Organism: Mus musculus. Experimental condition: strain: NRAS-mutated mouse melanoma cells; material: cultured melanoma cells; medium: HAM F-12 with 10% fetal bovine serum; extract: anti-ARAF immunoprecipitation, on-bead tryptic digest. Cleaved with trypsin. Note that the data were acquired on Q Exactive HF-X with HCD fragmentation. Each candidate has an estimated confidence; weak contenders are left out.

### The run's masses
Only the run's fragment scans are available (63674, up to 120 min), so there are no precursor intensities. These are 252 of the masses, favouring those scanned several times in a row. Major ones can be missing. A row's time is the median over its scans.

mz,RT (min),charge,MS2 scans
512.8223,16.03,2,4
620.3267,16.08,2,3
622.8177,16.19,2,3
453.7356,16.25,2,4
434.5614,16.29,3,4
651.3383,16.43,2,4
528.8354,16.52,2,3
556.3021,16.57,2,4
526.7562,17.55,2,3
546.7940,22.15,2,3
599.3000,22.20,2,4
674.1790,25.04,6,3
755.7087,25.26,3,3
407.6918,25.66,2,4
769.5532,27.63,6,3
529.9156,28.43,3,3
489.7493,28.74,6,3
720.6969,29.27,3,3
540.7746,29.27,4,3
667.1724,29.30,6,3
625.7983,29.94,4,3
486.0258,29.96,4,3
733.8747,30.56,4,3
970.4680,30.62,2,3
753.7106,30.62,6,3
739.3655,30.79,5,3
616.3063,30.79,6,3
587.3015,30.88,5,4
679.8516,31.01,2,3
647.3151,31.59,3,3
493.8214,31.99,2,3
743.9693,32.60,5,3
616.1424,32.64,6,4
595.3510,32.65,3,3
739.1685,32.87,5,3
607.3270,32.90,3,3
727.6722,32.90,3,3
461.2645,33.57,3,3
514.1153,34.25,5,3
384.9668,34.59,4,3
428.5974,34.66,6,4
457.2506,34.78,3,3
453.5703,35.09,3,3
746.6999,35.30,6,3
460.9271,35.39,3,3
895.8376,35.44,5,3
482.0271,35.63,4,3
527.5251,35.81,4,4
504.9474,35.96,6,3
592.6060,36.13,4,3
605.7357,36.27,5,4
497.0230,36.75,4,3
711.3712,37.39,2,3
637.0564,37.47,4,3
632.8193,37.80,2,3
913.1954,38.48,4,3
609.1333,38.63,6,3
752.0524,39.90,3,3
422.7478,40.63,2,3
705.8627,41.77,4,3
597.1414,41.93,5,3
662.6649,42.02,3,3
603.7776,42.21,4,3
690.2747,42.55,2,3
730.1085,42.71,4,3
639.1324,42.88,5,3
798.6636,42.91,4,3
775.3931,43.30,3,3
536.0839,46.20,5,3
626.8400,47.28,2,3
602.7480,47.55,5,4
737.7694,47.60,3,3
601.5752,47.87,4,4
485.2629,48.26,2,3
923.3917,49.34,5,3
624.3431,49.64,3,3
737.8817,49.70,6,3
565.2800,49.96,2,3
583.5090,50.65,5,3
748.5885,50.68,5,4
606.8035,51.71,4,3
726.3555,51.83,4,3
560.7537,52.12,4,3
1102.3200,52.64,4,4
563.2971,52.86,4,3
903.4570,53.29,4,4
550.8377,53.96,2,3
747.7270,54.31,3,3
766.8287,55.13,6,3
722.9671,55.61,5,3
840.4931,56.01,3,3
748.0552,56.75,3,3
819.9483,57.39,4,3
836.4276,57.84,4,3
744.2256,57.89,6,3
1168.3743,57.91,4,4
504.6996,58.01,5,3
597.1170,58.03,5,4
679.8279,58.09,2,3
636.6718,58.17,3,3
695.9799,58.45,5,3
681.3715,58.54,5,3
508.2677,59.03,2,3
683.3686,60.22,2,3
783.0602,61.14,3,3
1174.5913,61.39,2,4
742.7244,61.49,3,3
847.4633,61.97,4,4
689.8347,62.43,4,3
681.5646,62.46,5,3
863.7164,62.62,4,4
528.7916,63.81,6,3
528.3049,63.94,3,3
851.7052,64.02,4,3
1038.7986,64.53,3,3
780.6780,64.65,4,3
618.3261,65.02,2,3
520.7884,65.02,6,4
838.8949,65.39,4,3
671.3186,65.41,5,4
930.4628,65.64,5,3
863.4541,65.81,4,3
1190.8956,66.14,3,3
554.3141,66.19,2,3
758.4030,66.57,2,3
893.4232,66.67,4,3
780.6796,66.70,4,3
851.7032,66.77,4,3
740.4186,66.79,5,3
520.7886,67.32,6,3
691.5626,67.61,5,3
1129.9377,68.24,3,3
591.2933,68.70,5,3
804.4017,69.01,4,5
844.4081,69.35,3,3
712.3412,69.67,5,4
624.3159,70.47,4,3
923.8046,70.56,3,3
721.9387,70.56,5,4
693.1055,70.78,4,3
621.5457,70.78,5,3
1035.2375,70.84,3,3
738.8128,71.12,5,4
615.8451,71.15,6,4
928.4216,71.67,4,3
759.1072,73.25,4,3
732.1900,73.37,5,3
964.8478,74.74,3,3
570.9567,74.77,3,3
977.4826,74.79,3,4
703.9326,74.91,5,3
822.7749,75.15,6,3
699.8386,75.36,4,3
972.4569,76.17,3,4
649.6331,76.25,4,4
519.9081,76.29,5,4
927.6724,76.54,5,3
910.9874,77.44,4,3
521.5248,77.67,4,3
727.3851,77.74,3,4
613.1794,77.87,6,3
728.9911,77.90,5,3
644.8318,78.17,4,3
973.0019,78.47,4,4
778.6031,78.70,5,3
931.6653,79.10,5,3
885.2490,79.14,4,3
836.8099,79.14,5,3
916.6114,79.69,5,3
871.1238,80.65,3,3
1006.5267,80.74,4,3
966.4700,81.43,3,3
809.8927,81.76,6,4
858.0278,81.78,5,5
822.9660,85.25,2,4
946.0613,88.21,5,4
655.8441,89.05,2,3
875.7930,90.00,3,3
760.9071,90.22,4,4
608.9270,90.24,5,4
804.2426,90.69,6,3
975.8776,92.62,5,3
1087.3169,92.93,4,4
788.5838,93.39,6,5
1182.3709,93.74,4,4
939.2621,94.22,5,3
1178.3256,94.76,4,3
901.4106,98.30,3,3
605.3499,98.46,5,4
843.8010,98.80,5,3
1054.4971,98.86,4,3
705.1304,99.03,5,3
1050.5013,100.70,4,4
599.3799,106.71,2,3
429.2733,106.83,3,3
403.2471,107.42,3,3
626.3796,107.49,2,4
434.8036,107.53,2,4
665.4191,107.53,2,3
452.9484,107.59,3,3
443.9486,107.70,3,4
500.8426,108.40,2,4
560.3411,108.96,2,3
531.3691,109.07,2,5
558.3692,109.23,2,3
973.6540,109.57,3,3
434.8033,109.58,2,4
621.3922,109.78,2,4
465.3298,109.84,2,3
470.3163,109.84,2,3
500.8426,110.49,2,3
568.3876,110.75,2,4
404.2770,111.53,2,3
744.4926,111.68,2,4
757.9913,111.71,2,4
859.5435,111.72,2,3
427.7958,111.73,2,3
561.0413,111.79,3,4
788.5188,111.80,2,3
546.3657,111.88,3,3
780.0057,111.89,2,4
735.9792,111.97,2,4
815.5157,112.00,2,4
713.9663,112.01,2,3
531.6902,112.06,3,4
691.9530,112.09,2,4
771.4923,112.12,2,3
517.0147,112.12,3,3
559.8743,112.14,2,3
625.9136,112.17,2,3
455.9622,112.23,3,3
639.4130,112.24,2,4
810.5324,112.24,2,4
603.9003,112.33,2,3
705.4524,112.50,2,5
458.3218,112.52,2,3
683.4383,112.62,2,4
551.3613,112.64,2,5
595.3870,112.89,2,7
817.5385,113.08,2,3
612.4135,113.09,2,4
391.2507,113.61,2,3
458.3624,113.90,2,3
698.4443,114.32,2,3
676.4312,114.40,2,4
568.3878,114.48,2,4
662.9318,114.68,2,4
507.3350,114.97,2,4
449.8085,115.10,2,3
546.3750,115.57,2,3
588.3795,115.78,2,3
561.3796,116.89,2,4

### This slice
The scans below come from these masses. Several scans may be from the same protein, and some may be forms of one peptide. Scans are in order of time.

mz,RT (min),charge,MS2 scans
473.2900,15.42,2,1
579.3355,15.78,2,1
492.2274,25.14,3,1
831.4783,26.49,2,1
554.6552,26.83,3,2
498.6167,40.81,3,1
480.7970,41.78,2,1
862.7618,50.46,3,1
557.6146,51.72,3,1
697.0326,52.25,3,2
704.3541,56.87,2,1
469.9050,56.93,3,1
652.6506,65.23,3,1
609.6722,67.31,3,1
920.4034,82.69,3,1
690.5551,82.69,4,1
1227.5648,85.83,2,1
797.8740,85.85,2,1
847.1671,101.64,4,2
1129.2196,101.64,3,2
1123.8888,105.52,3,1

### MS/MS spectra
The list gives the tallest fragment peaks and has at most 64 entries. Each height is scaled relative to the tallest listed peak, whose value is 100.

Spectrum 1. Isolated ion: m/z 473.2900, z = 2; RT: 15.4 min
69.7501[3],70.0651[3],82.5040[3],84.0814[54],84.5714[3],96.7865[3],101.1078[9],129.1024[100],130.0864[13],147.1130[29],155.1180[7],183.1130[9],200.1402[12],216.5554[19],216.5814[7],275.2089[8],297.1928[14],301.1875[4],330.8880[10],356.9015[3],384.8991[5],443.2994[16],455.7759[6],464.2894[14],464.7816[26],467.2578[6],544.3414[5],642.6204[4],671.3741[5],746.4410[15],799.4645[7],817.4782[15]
Marked peaks: y1 (147.1130) | y2 (275.2089) | y4 (443.2994) | y5 (544.3414) | y7 (746.4410) | y8 (817.4782) | b2 (200.1402) | b3 (301.1875) | b7 (671.3741) | b8 (799.4645) | y1-H2O (129.1024) | y1-NH3 (130.0864) | b2-NH3 (183.1130) | a1 (101.1078) | precursor-H2O++ (464.2894) | precursor-NH3++ (464.7816) | int(PAK) (297.1928) | immonium P (70.0651) | immonium K-NH3 (84.0814)
Match: KATTTPAKK (firm, 99%)
Protein: Nucleolin (Ncl, P09405)

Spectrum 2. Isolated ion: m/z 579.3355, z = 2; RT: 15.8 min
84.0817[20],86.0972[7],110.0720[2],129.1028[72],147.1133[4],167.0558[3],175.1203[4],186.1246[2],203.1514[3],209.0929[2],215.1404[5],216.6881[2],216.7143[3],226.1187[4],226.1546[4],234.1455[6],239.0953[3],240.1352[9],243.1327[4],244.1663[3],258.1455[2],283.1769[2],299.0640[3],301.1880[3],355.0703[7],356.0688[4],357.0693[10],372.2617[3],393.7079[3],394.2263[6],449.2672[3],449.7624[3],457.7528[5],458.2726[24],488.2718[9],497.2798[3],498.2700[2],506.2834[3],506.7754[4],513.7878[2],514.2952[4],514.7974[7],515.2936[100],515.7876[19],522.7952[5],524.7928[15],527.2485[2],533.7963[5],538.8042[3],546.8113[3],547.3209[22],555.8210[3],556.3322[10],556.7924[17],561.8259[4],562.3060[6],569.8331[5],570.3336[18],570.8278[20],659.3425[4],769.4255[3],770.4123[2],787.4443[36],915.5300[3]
Marked peaks: y1 (147.1133) | y2 (234.1455) | y7 (787.4443) | y7++ (394.2263) | y8++ (458.2726) | y9++ (522.7952) | b2 (243.1327) | b9++ (506.2834) | y1-H2O (129.1028) | y7-NH3 (770.4123) | y8-H2O++ (449.2672) | y8-NH3++ (449.7624) | y9-H2O++ (513.7878) | b9-H2O++ (497.2798) | a2 (215.1404) | precursor-H2O++ (570.3336) | precursor-NH3++ (570.8278) | int(PKG) (283.1769) | immonium K-NH3 (84.0817) | immonium L/I (86.0972)
Match: LEKPKGRDSK (firm, 98%)
Protein: Nucleolin (Ncl, P09405)

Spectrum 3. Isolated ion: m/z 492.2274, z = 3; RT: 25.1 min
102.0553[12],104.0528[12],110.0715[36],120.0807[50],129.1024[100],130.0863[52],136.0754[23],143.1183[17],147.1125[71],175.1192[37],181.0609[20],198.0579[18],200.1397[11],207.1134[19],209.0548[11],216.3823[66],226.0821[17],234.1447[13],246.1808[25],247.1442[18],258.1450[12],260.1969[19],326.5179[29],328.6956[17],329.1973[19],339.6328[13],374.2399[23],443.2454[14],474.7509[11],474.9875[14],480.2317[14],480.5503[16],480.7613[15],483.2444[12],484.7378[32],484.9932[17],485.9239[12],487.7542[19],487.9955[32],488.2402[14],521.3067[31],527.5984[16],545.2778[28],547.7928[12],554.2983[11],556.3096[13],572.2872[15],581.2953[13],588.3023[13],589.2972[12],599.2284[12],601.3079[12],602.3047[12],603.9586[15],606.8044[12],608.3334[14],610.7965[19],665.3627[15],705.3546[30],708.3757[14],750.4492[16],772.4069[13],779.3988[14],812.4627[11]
Marked peaks: y1 (147.1125) | y2 (260.1969) | y3 (374.2399) | y4 (521.3067) | y5 (608.3334) | y6 (665.3627) | y7 (779.3988) | y1-H2O (129.1024) | y1-NH3 (130.0863) | b2-NH3 (226.0821) | b6-H2O++ (339.6328) | b11-H2O++ (599.2284) | immonium H (110.0715) | immonium F (120.0807)
Match: QNSDHNNGSFNLK (firm, 99%)
Protein: General transcription factor IIE subunit 2 (Gtf2e2, Q9D902)

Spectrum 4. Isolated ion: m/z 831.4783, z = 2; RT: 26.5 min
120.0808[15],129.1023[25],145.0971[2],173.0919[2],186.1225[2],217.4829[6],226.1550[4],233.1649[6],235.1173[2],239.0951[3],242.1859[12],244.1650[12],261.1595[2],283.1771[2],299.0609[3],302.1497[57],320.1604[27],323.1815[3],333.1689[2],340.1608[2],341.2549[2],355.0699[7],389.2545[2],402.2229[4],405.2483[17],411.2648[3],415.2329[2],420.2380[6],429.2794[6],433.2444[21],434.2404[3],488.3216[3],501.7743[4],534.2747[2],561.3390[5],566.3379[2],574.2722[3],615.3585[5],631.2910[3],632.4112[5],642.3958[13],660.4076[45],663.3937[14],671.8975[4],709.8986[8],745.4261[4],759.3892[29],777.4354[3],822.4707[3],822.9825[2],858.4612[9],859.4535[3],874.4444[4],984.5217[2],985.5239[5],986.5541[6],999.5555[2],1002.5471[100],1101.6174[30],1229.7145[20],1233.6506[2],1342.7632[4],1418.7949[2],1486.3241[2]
Marked peaks: y2 (244.1650) | y4 (429.2794) | y5 (566.3379) | y6 (663.3937) | y7 (777.4354) | y9 (1002.5471) | y9++ (501.7743) | y10 (1101.6174) | y11 (1229.7145) | y11++ (615.3585) | y12++ (671.8975) | b2 (173.0919) | b3 (320.1604) | b4 (433.2444) | b5 (561.3390) | b6 (660.4076) | b9 (999.5555) | b13 (1418.7949) | b13++ (709.8986) | y1-H2O (129.1023) | y2-H2O (226.1550) | y9-NH3 (985.5239) | b3-H2O (302.1497) | b4-H2O (415.2329) | b6-H2O (642.3958) | a2 (145.0971) | a4 (405.2483) | a6 (632.4112) | precursor-H2O++ (822.4707) | int(GK) (186.1225) | int(FI-CO) (233.1649) | int(PH) (235.1173) | int(IK) (242.1859) | int(FI) (261.1595) | int(GKP) (283.1771) | int(HGK) (323.1815) | int(PQN) (340.1608) | int(IKV) (341.2549) | int(FIK) (389.2545) | int(PHGK) (420.2380) | int(FIKV) (488.3216) | int(PQNPH) (574.2722) | int(PQNPHG) (631.2910) | immonium F (120.0808)
Match: ATFIKVPQNPHGKPK (firm, 99%)
Protein: Nucleolin (Ncl, P09405)

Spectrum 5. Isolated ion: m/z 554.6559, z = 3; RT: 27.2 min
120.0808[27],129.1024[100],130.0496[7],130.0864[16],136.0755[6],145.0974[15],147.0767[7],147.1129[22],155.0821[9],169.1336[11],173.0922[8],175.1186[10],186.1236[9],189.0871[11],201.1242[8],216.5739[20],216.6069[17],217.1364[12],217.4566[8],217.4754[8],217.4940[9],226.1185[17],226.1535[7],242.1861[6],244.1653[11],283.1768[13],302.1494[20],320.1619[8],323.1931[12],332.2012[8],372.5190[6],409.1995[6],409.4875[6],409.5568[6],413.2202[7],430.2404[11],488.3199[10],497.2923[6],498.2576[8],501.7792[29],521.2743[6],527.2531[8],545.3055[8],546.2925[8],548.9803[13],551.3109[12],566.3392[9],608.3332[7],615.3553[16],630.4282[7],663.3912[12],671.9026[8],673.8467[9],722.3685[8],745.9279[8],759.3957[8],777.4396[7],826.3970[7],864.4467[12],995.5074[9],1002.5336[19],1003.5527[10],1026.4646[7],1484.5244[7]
Same neutral mass as scan 4, at another charge. The peaks in common include that scan's y2, y5, y6, y7, y9, y9++, y11++ and y12++.
Marked peaks: y1 (147.1129) | y2 (244.1653) | y5 (566.3392) | y6 (663.3912) | y6++ (332.2012) | y7 (777.4396) | y9 (1002.5336) | y9++ (501.7792) | y10++ (551.3109) | y11++ (615.3553) | y12++ (671.9026) | y13+++ (497.2923) | b2 (173.0922) | b3 (320.1619) | y1-H2O (129.1024) | y1-NH3 (130.0864) | y2-H2O (226.1535) | b2-H2O (155.0821) | b3-H2O (302.1494) | b11-H2O++ (608.3332) | a2 (145.0974) | precursor-NH3+++ (548.9803) | int(GKP) (283.1768) | int(FIKV) (488.3199) | immonium F (120.0808)
Match: ATFIKVPQNPHGKPK (firm, 99%)
Protein: Nucleolin (Ncl, P09405)

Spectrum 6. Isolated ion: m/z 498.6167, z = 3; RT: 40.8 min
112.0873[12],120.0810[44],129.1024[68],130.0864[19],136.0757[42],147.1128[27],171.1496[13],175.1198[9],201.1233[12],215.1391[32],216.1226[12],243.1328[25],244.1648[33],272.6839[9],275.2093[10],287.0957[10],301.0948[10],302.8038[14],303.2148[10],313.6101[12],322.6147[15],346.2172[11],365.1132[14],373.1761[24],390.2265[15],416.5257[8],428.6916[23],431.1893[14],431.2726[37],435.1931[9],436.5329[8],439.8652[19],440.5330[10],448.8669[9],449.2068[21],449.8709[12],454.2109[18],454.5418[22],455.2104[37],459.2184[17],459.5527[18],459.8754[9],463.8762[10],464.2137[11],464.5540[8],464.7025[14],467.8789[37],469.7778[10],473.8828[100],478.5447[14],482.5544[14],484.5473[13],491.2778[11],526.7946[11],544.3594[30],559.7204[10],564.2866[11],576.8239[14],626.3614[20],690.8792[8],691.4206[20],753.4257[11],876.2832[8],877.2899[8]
Marked peaks: y1 (147.1128) | y2 (244.1648) | y6 (753.4257) | y8++ (469.7778) | y10++ (576.8239) | y11++ (626.3614) | y12++ (690.8792) | b2 (243.1328) | y1-H2O (129.1024) | y1-NH3 (130.0864) | a2 (215.1391) | int(DGKY) (464.2137) | immonium F (120.0810) | immonium Y (136.0757)
Match: IEVVDGKYAFKPK (firm, 99%)
Protein: General transcription factor IIE subunit 2 (Gtf2e2, Q9D902)

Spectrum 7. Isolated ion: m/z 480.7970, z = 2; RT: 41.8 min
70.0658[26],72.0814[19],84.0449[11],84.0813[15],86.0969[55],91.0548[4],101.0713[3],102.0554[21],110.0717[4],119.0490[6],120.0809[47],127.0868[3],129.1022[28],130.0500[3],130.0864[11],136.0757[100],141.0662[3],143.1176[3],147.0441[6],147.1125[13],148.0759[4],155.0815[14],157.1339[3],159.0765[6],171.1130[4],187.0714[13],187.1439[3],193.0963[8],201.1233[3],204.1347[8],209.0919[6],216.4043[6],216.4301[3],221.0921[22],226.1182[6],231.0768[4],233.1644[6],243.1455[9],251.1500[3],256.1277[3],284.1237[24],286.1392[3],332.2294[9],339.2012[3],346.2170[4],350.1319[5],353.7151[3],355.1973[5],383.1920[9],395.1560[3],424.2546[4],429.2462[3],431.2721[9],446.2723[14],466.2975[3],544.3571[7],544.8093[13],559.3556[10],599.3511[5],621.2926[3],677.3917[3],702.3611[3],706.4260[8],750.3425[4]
Marked peaks: -
Match: unidentified
Part of the spectrum fits: YGEPGEVFINKGK [z=3] - y1 (147.1125) | y2 (204.1347) | b2 (221.0921) | y3 (332.2294) | b3 (350.1319) | y4 (446.2723) | y5 (559.3556) | y6 (706.4260)

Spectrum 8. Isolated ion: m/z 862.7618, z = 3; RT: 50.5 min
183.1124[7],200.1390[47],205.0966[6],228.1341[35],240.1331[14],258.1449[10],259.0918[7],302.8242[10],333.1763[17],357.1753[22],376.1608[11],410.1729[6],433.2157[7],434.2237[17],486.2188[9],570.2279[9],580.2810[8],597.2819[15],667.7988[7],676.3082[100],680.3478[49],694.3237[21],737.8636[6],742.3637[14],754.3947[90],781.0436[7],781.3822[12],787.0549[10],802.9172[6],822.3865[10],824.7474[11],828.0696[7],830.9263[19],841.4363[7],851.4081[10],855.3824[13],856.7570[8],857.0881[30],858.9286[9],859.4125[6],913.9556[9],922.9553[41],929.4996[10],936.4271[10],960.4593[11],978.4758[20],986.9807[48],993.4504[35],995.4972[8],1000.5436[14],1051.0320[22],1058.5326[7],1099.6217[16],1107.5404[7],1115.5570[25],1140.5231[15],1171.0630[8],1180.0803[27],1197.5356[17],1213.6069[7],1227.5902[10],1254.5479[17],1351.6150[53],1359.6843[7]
Marked peaks: y3 (333.1763) | y4 (434.2237) | y5 (597.2819) | y8 (960.4593) | y12 (1359.6843) | y12++ (680.3478) | y13++ (737.8636) | y15++ (858.9286) | y17++ (922.9553) | y18++ (986.9807) | y19++ (1051.0320) | y20++ (1115.5570) | y21++ (1180.0803) | y21+++ (787.0549) | y22+++ (824.7474) | b2 (228.1341) | b3 (357.1753) | b4 (486.2188) | b6 (742.3637) | b11 (1227.5902) | b17++ (913.9556) | b18++ (995.4972) | y2-H2O (258.1449) | y18-NH3++ (978.4758) | y21-H2O++ (1171.0630) | b7-H2O (781.3822) | a2 (200.1390) | precursor-H2O+++ (856.7570) | precursor-NH3+++ (857.0881) | int(EE) (259.0918)
Match: NLEEKQGAEIDGRSVSLYYTGEK (firm, 99%)
Protein: Nucleolin (Ncl, P09405)

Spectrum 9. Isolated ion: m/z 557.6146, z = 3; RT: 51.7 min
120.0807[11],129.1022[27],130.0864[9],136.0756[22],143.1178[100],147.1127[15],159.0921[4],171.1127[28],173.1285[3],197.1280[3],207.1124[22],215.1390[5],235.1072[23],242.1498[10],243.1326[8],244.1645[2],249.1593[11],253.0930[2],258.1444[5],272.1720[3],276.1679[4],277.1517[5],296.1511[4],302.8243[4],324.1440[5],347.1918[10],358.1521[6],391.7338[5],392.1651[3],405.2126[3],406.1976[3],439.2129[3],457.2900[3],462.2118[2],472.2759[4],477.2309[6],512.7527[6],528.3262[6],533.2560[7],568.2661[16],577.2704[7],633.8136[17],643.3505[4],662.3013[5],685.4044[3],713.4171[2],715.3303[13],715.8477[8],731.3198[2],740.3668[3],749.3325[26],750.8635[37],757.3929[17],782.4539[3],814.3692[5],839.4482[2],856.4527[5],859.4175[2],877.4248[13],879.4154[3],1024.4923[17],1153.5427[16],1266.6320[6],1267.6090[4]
Marked peaks: y1 (147.1127) | y3 (347.1918) | y5 (533.2560) | y6 (662.3013) | y7 (749.3325) | y8 (877.4248) | y8++ (439.2129) | y9 (1024.4923) | y9++ (512.7527) | y10 (1153.5427) | y10++ (577.2704) | y11++ (633.8136) | y12+++ (477.2309) | y13++ (750.8635) | b2 (171.1127) | b3 (242.1498) | b4 (405.2126) | y1-H2O (129.1022) | y1-NH3 (130.0864) | y2-H2O (258.1444) | y7-H2O (731.3198) | y8-H2O (859.4175) | y10-H2O++ (568.2661) | a2 (143.1178) | int(AY-CO) (207.1124) | int(IE-CO) (215.1390) | int(AY) (235.1072) | int(IE) (243.1326) | int(YI-CO) (249.1593) | int(FK) (276.1679) | int(YI) (277.1517) | int(YIE) (406.1976) | immonium F (120.0807) | immonium Y (136.0756)
Match: GIAYIEFKSEADAEK (firm, 99%)
Protein: Nucleolin (Ncl, P09405)

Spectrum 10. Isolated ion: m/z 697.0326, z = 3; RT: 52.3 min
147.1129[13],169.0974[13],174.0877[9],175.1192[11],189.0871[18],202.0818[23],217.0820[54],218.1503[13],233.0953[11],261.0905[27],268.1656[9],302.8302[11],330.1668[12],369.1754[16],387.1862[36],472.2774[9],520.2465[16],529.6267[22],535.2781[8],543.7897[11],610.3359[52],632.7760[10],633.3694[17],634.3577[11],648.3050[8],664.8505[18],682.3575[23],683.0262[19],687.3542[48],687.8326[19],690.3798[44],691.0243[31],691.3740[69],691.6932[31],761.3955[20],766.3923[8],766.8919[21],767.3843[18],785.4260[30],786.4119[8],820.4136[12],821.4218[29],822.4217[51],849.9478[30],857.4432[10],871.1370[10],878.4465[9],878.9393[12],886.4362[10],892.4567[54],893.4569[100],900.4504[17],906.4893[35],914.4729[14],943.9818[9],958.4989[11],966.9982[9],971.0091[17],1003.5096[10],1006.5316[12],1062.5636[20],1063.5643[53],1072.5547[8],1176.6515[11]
Marked peaks: y1 (175.1192) | y5 (520.2465) | y6 (648.3050) | y7 (761.3955) | y9 (1003.5096) | y16+++ (610.3359) | b2 (261.0905) | b9++ (543.7897) | b11++ (664.8505) | b13++ (785.4260) | b15++ (857.4432) | b16++ (914.4729) | y15-NH3++ (849.9478) | y16-NH3++ (906.4893) | y17-NH3++ (971.0091) | b9-NH3++ (535.2781) | a2 (233.0953) | precursor-H2O+++ (691.0243)
Match: MEIEGRTIRLELQGSNSR (good, 90%)
Protein: Nucleolin (Ncl, P09405)

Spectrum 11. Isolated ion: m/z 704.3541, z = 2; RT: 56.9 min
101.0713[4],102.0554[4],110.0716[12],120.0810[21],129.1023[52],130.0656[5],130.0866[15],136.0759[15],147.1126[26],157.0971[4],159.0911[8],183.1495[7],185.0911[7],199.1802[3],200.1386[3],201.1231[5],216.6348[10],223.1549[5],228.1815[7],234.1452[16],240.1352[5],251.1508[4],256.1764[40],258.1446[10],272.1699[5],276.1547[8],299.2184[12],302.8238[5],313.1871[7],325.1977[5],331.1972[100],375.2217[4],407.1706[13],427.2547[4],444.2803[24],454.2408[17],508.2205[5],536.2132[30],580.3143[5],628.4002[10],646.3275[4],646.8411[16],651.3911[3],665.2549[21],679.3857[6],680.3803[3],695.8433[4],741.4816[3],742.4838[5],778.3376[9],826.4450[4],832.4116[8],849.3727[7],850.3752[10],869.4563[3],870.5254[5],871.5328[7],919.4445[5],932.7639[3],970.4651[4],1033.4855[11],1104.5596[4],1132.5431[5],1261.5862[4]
Marked peaks: y1 (147.1126) | y2 (276.1547) | y3 (375.2217) | y10++ (646.8411) | b5 (646.3275) | b6 (832.4116) | b7 (919.4445) | b8 (1033.4855) | b9 (1132.5431) | b10 (1261.5862) | y1-H2O (129.1023) | y1-NH3 (130.0866) | y2-H2O (258.1446) | a9 (1104.5596) | precursor-NH3++ (695.8433) | immonium Q (101.0713) | immonium E (102.0554) | immonium F (120.0810) | immonium W (159.0911)
Match: DVRQFWSNVEK (firm, 99%)
Protein: Snf2-related CREBBP activator protein (Srcap, A0A087WQ44)

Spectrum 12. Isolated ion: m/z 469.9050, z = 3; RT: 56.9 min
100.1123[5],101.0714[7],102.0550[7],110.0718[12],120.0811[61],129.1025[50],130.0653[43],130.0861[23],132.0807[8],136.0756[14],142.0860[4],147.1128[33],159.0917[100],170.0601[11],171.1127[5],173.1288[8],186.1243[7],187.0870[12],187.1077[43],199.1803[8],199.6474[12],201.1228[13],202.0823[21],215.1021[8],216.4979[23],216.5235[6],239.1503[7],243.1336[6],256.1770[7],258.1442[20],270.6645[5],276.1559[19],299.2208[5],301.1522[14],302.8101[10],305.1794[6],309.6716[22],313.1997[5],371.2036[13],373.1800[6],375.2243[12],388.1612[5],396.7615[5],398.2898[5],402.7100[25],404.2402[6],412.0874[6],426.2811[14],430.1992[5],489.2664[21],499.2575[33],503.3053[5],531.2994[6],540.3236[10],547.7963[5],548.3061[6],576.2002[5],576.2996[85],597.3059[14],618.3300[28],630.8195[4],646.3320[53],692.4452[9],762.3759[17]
The same neutral mass as scan 11, in a different charge state and at about the same time. The peaks in common include scan 11's b5, y1, y2 and y3.
Marked peaks: y1 (147.1128) | y2 (276.1559) | y3 (375.2243) | y4 (489.2664) | y5 (576.2996) | y6 (762.3759) | y9++ (597.3059) | b2 (215.1021) | b3 (371.2036) | b4 (499.2575) | b5 (646.3320) | y1-H2O (129.1025) | y1-NH3 (130.0861) | y2-H2O (258.1442) | y6-NH3++ (373.1800) | a2 (187.1077) | int(SN) (202.0823) | int(VR) (256.1770) | int(SNV) (301.1522) | int(WSN) (388.1612) | int(VRQF) (531.2994) | immonium Q (101.0714) | immonium E (102.0550) | immonium F (120.0811) | immonium W (159.0917)
Match: DVRQFWSNVEK (firm, 99%)
Protein: Snf2-related CREBBP activator protein (Srcap, A0A087WQ44)

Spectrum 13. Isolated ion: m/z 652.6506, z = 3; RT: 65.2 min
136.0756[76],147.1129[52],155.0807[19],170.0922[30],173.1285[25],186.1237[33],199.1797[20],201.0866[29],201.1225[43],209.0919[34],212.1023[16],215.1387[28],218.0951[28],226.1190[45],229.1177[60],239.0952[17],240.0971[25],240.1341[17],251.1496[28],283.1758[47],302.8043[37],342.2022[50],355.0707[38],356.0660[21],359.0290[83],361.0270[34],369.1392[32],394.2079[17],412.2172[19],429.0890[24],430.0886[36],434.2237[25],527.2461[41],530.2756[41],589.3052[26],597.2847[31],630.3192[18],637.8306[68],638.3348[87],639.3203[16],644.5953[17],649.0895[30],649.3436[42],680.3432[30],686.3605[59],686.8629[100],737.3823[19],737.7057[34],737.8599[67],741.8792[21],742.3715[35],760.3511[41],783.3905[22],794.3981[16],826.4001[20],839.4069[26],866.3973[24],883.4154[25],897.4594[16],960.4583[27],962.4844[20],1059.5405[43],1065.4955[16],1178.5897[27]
Against scan 8, this peptide measures about 630.33 Da lighter. Recurring here: scan 8's y4, y5, y8 and y13++.
Marked peaks: y1 (147.1129) | y4 (434.2237) | y5 (597.2847) | y6 (760.3511) | y8 (960.4583) | y9 (1059.5405) | y9++ (530.2756) | y13++ (737.8599) | y14++ (794.3981) | b3 (240.0971) | b4 (369.1392) | b11-H2O (1065.4955) | b12-H2O (1178.5897) | a3 (212.1023) | int(SLYY) (527.2461) | immonium Y (136.0756)
Match: [Gln->pyro-Glu]-QGAEIDGRSVSLYYTGEK (firm, 99%)
Protein: Nucleolin (Ncl, P09405)

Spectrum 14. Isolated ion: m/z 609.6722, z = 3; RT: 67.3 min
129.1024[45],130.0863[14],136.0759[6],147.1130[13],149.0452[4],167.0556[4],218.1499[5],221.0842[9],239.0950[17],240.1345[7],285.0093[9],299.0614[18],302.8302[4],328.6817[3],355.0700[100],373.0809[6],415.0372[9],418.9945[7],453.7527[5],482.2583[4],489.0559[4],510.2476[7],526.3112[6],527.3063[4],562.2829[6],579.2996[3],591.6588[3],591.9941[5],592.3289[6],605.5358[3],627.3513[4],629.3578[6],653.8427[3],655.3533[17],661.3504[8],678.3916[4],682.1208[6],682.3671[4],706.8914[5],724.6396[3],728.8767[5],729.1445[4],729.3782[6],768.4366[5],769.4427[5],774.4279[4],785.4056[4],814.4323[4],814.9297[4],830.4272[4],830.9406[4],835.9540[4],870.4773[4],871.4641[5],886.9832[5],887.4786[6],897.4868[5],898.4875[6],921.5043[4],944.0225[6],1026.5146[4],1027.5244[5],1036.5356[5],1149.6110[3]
Marked peaks: y1 (147.1130) | y5 (562.2829) | y6 (661.3504) | y7 (774.4279) | y8 (921.5043) | y9 (1036.5356) | y10 (1149.6110) | y14++ (814.4323) | b6 (678.3916) | b8++ (453.7527) | y1-H2O (129.1024) | y1-NH3 (130.0863) | y9-NH3++ (510.2476) | y14++ 13C (814.9297)
Match: KALDLHLDFIVGQTEK (firm, 99%)
Protein: Snf2-related CREBBP activator protein (Srcap, A0A087WQ44)

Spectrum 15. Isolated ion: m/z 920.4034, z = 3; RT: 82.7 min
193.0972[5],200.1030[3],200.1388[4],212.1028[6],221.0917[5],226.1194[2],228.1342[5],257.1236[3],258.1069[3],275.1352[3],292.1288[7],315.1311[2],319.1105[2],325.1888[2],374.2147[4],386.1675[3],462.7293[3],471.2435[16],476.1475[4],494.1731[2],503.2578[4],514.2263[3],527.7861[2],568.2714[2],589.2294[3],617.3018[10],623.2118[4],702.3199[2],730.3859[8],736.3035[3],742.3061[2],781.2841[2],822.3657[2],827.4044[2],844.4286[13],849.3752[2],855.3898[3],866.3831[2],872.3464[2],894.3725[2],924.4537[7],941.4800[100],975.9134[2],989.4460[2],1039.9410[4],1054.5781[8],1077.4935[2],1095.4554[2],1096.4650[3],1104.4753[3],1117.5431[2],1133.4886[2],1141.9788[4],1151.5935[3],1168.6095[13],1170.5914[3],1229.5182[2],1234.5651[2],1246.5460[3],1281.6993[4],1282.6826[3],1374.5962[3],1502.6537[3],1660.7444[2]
Marked peaks: -
Match: unassigned

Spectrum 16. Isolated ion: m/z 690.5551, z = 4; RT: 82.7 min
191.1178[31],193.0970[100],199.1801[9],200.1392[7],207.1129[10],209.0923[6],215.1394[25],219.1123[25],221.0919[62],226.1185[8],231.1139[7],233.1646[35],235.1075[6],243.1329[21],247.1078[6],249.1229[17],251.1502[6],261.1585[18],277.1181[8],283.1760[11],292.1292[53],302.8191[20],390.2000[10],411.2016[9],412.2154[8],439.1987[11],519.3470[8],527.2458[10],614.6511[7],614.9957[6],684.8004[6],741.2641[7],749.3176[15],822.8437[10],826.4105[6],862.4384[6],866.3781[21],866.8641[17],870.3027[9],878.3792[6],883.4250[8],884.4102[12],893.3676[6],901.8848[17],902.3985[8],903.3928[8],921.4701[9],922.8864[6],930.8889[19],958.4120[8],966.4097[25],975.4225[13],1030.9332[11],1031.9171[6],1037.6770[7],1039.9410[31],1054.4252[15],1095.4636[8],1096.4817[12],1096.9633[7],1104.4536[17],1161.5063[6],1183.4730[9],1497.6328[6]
Marked peaks: y2 (261.1585) | y5 (870.3027) | y7 (1054.4252) | y8 (1183.4730) | y11 (1497.6328) | y11++ (749.3176) | y14++ (930.8889) | y15++ (966.4097) | y16++ (1039.9410) | y17++ (1104.4536) | b2 (221.0919) | b3 (292.1292) | b4 (439.1987) | y13-H2O++ (878.3792) | y16-H2O++ (1030.9332) | y17-H2O++ (1095.4636) | a2 (193.0970) | a4 (411.2016) | int(AF-CO) (191.1178) | int(AK) (200.1392) | int(YA-CO) (207.1129) | int(IE-CO) (215.1394) | int(AF) (219.1123) | int(YA) (235.1075) | int(IE) (243.1329) | int(EF-CO) (249.1229) | int(EF) (277.1181) | int(FIE) (390.2000)
Match: GYAFIEFASFEDAKEALNSC[Glutathione]NK (good, 85%)
Protein: Nucleolin (Ncl, P09405)

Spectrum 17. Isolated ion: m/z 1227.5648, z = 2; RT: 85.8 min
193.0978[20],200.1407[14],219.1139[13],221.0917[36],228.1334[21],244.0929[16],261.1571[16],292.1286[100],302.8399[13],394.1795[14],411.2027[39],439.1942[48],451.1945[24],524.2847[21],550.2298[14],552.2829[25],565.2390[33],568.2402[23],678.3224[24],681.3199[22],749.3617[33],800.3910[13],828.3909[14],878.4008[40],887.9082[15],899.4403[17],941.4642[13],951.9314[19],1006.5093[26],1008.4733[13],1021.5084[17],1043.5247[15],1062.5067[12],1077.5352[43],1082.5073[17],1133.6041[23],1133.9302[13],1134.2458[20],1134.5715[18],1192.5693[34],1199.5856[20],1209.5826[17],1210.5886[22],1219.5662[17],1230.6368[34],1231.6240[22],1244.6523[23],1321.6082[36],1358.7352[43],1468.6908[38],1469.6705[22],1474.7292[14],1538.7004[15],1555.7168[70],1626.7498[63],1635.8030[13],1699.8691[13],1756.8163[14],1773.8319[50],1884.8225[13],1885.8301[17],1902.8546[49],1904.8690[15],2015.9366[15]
Against scan 16, this peptide measures about 305.08 Da lighter. Recurring here: that scan's b2, b3, b4 and y2. Moved by the same mass, divided by the ion's charge: that scan's y5 to 565.2390, y7 to 749.3617, y8 to 878.4008, y11 to 1192.5693, y17++ to 951.9314.
Marked peaks: y2 (261.1571) | y4 (451.1945) | y5 (565.2390) | y6 (678.3224) | y7 (749.3617) | y8 (878.4008) | y9 (1006.5093) | y10 (1077.5352) | y11 (1192.5693) | y12 (1321.6082) | y13 (1468.6908) | y14 (1555.7168) | y15 (1626.7498) | y16 (1773.8319) | y17 (1902.8546) | y17++ (951.9314) | y18 (2015.9366) | y18++ (1008.4733) | b2 (221.0917) | b3 (292.1286) | b4 (439.1942) | b5 (552.2829) | b6 (681.3199) | b7 (828.3909) | b8 (899.4403) | y14-NH3 (1538.7004) | y16-NH3 (1756.8163) | y17-H2O (1884.8225) | y17-NH3 (1885.8301) | a2 (193.0978) | a4 (411.2027) | a5 (524.2847) | int(AK) (200.1407) | int(AF) (219.1139) | int(LN) (228.1334)
Match: GYAFIEFASFEDAKEALNSCNK (firm, 99%)
Protein: Nucleolin (Ncl, P09405)

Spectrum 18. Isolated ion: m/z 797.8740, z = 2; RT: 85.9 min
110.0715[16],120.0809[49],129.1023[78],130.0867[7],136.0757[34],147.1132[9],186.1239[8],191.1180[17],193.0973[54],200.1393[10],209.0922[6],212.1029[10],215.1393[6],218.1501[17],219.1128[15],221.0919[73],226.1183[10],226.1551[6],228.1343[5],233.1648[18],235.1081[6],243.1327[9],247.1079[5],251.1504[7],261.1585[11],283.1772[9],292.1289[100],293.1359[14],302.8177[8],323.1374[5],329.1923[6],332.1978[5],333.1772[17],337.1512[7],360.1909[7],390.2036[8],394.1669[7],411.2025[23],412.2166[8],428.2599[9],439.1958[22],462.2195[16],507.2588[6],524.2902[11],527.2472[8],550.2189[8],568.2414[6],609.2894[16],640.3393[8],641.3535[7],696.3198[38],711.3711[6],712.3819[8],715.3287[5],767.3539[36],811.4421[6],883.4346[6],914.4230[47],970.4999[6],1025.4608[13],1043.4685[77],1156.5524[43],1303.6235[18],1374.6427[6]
Against scan 17, this peptide measures about 859.38 Da lighter. Recurring here: scan 17's b2, b3 and b4. Shifted by that mass: scan 17's y10 to 218.1501 (y2 here), y12 to 462.2195 (y4 here), y14 to 696.3198 (y6 here), y15 to 767.3539 (y7 here), y17 to 1043.4685 (y9 here).
Marked peaks: y1 (147.1132) | y2 (218.1501) | y3 (333.1772) | y4 (462.2195) | y5 (609.2894) | y6 (696.3198) | y7 (767.3539) | y8 (914.4230) | y9 (1043.4685) | y10 (1156.5524) | y11 (1303.6235) | b2 (221.0919) | b3 (292.1289) | b4 (439.1958) | y1-H2O (129.1023) | y1-NH3 (130.0867) | y2-H2O (200.1393) | y9-H2O (1025.4608) | a2 (193.0973) | a4 (411.2025) | int(AF-CO) (191.1180) | int(IE-CO) (215.1393) | int(AF) (219.1128) | int(FI-CO) (233.1648) | int(YA) (235.1081) | int(IE) (243.1327) | int(FI) (261.1585) | int(AFI) (332.1978) | int(FIE) (390.2036) | immonium F (120.0809) | immonium Y (136.0757)
Match: GYAFIEFASFEDAK (firm, 99%)
Protein: Nucleolin (Ncl, P09405)

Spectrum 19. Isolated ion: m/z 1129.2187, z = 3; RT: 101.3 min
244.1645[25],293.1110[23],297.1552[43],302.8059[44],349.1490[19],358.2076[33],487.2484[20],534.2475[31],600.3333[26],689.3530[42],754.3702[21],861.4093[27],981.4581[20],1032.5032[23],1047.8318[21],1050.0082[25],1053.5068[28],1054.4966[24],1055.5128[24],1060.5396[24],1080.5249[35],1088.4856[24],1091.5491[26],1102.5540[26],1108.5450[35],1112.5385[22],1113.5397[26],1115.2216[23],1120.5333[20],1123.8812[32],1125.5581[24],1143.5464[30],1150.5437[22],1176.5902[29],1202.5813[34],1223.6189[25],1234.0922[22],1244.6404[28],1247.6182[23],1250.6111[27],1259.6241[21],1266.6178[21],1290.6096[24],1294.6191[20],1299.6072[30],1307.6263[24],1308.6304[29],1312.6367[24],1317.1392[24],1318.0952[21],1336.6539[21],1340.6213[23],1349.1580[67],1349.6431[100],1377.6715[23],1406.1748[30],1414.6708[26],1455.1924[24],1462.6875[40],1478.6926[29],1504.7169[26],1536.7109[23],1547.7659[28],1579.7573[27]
Marked peaks: y5 (534.2475) | y18++ (1055.5128) | y20++ (1176.5902) | y21++ (1234.0922) | y23++ (1349.1580) | y25++ (1462.6875) | y27++ (1579.7573) | y27+++ (1053.5068) | b6 (689.3530) | y23-CH4SO++ (1317.1392) | y23-NH3++ (1340.6213) | b3-H2O (297.1552)
Match: NLSFNITEDELKEVFEDAM[Oxidation]EIRLVSQDGK (good, 90%)
Protein: Nucleolin (Ncl, P09405)

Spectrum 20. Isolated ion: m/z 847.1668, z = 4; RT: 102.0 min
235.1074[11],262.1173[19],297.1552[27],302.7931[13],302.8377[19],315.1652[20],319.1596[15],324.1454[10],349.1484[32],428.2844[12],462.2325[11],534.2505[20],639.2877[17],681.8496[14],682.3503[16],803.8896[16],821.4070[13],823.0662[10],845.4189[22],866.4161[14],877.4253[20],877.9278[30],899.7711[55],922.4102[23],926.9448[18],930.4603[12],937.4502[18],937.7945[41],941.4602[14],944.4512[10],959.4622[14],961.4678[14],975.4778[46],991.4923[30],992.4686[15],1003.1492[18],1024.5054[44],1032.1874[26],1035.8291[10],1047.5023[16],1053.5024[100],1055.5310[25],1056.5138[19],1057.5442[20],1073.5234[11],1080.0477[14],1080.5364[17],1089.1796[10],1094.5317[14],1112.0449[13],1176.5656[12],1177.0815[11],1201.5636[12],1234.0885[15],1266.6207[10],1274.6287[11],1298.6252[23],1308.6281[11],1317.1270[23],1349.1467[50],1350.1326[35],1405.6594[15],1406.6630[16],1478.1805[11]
The same neutral mass as scan 19, at another charge. Shared peaks include scan 19's y5, y18++, y21++, y23++ and y27+++.
Marked peaks: y3 (319.1596) | y5 (534.2505) | y12++ (681.8496) | y14++ (803.8896) | y15++ (877.4253) | y16++ (926.9448) | y17++ (991.4923) | y18++ (1055.5310) | y21++ (1234.0885) | y21+++ (823.0662) | y22++ (1298.6252) | y23++ (1349.1467) | y23+++ (899.7711) | y24+++ (937.4502) | y25+++ (975.4778) | y26+++ (1024.5054) | y27+++ (1053.5024) | b3 (315.1652) | b4 (462.2325) | b28+++ (1080.5364) | y11-NH3 (1274.6287) | y15-CH4SO++ (845.4189) | y22-CH4SO++ (1266.6207) | b3-H2O (297.1552) | int(SF) (235.1074) | int(FN) (262.1173) | int(SFN) (349.1484) | y12++ 13C (682.3503) | y15++ 13C (877.9278)
Match: NLSFNITEDELKEVFEDAM[Oxidation]EIRLVSQDGK (firm, 99%)
Protein: Nucleolin (Ncl, P09405)

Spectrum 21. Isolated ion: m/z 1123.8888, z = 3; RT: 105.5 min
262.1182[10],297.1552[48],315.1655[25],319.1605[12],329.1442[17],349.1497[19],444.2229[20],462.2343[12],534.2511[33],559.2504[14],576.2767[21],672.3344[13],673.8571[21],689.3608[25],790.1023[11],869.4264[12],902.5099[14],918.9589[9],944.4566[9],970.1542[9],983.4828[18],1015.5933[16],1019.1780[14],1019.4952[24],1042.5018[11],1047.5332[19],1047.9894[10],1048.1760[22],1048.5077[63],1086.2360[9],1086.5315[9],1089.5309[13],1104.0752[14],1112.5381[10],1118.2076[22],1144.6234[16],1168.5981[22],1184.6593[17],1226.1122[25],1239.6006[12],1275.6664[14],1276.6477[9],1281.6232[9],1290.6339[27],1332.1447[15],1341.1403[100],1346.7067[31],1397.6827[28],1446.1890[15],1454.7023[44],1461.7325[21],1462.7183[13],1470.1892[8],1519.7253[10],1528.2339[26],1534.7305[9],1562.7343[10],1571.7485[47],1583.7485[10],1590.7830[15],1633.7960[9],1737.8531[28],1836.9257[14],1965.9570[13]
Compared with scan 19, the neutral mass is about 15.99 Da lighter. Recurring here: scan 19's b6 and y5. Moved by the same mass, divided by the ion's charge: scan 19's y18++ to 1047.5332, y20++ to 1168.5981, y21++ to 1226.1122, y23++ to 1341.1403, y25++ to 1454.7023.
Marked peaks: y3 (319.1605) | y5 (534.2511) | y8 (902.5099) | y9 (1015.5933) | y10 (1144.6234) | y11 (1275.6664) | y12 (1346.7067) | y12++ (673.8571) | y13 (1461.7325) | y14 (1590.7830) | y15 (1737.8531) | y15++ (869.4264) | y16 (1836.9257) | y16++ (918.9589) | y17 (1965.9570) | y17++ (983.4828) | y18++ (1047.5332) | y19++ (1104.0752) | y20++ (1168.5981) | y21++ (1226.1122) | y22++ (1290.6339) | y23++ (1341.1403) | y24++ (1397.6827) | y25++ (1454.7023) | y26++ (1528.2339) | y27++ (1571.7485) | y27+++ (1048.1760) | b3 (315.1655) | b4 (462.2343) | b5 (576.2767) | b6 (689.3608) | b18++ (1047.9894) | b27++ (1583.7485) | y22-H2O++ (1281.6232) | y23-H2O++ (1332.1447) | y25-NH3++ (1446.1890) | y26-NH3++ (1519.7253) | y27-H2O++ (1562.7343) | b3-H2O (297.1552) | b4-H2O (444.2229) | b5-NH3 (559.2504) | b6-NH3 (672.3344) | precursor-NH3+++ (1118.2076) | int(FN) (262.1182) | int(SFN) (349.1497) | y27+++ 13C (1048.5077)
Match: NLSFNITEDELKEVFEDAMEIRLVSQDGK (firm, 99%)
Protein: Nucleolin (Ncl, P09405)

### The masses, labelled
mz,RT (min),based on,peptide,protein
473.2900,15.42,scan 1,KATTTPAKK,Ncl
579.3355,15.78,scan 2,LEKPKGRDSK,Ncl
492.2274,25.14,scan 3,QNSDHNNGSFNLK,Gtf2e2
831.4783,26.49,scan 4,ATFIKVPQNPHGKPK,Ncl
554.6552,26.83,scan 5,ATFIKVPQNPHGKPK,Ncl
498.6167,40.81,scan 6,IEVVDGKYAFKPK,Gtf2e2
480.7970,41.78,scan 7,unknown,-
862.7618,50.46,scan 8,NLEEKQGAEIDGRSVSLYYTGEK,Ncl
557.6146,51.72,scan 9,GIAYIEFKSEADAEK,Ncl
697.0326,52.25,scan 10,MEIEGRTIRLELQGSNSR,Ncl
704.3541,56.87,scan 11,DVRQFWSNVEK,Srcap
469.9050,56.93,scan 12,DVRQFWSNVEK,Srcap
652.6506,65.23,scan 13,[Gln->pyro-Glu]-QGAEIDGRSVSLYYTGEK,Ncl
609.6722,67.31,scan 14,KALDLHLDFIVGQTEK,Srcap
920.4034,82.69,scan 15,unknown,-
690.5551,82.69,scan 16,GYAFIEFASFEDAKEALNSC[Glutathione]NK,Ncl
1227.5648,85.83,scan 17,GYAFIEFASFEDAKEALNSCNK,Ncl
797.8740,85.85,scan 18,GYAFIEFASFEDAK,Ncl
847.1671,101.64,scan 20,NLSFNITEDELKEVFEDAM[Oxidation]EIRLVSQDGK,Ncl
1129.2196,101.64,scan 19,NLSFNITEDELKEVFEDAM[Oxidation]EIRLVSQDGK,Ncl
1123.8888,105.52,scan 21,NLSFNITEDELKEVFEDAMEIRLVSQDGK,Ncl

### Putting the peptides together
- Scans 1, 2, 4, 5, 8, 9, 10, 13, 16, 17, 18, 19, 20 and 21: 10 peptides of Nucleolin (Ncl, P09405). These scans cover residues 55-63, 380-389, 401-429, 432-469 and 510-564 of its 707 residues.
- Scans 3 and 6: 2 peptides of General transcription factor IIE subunit 2 (Gtf2e2, Q9D902). These scans cover residues 54-66 and 131-143 of its 292 residues.
- Scans 11, 12 and 14: 2 peptides of Snf2-related CREBBP activator protein (Srcap, A0A087WQ44). These scans cover residues 201-211 and 227-242 of its 3271 residues.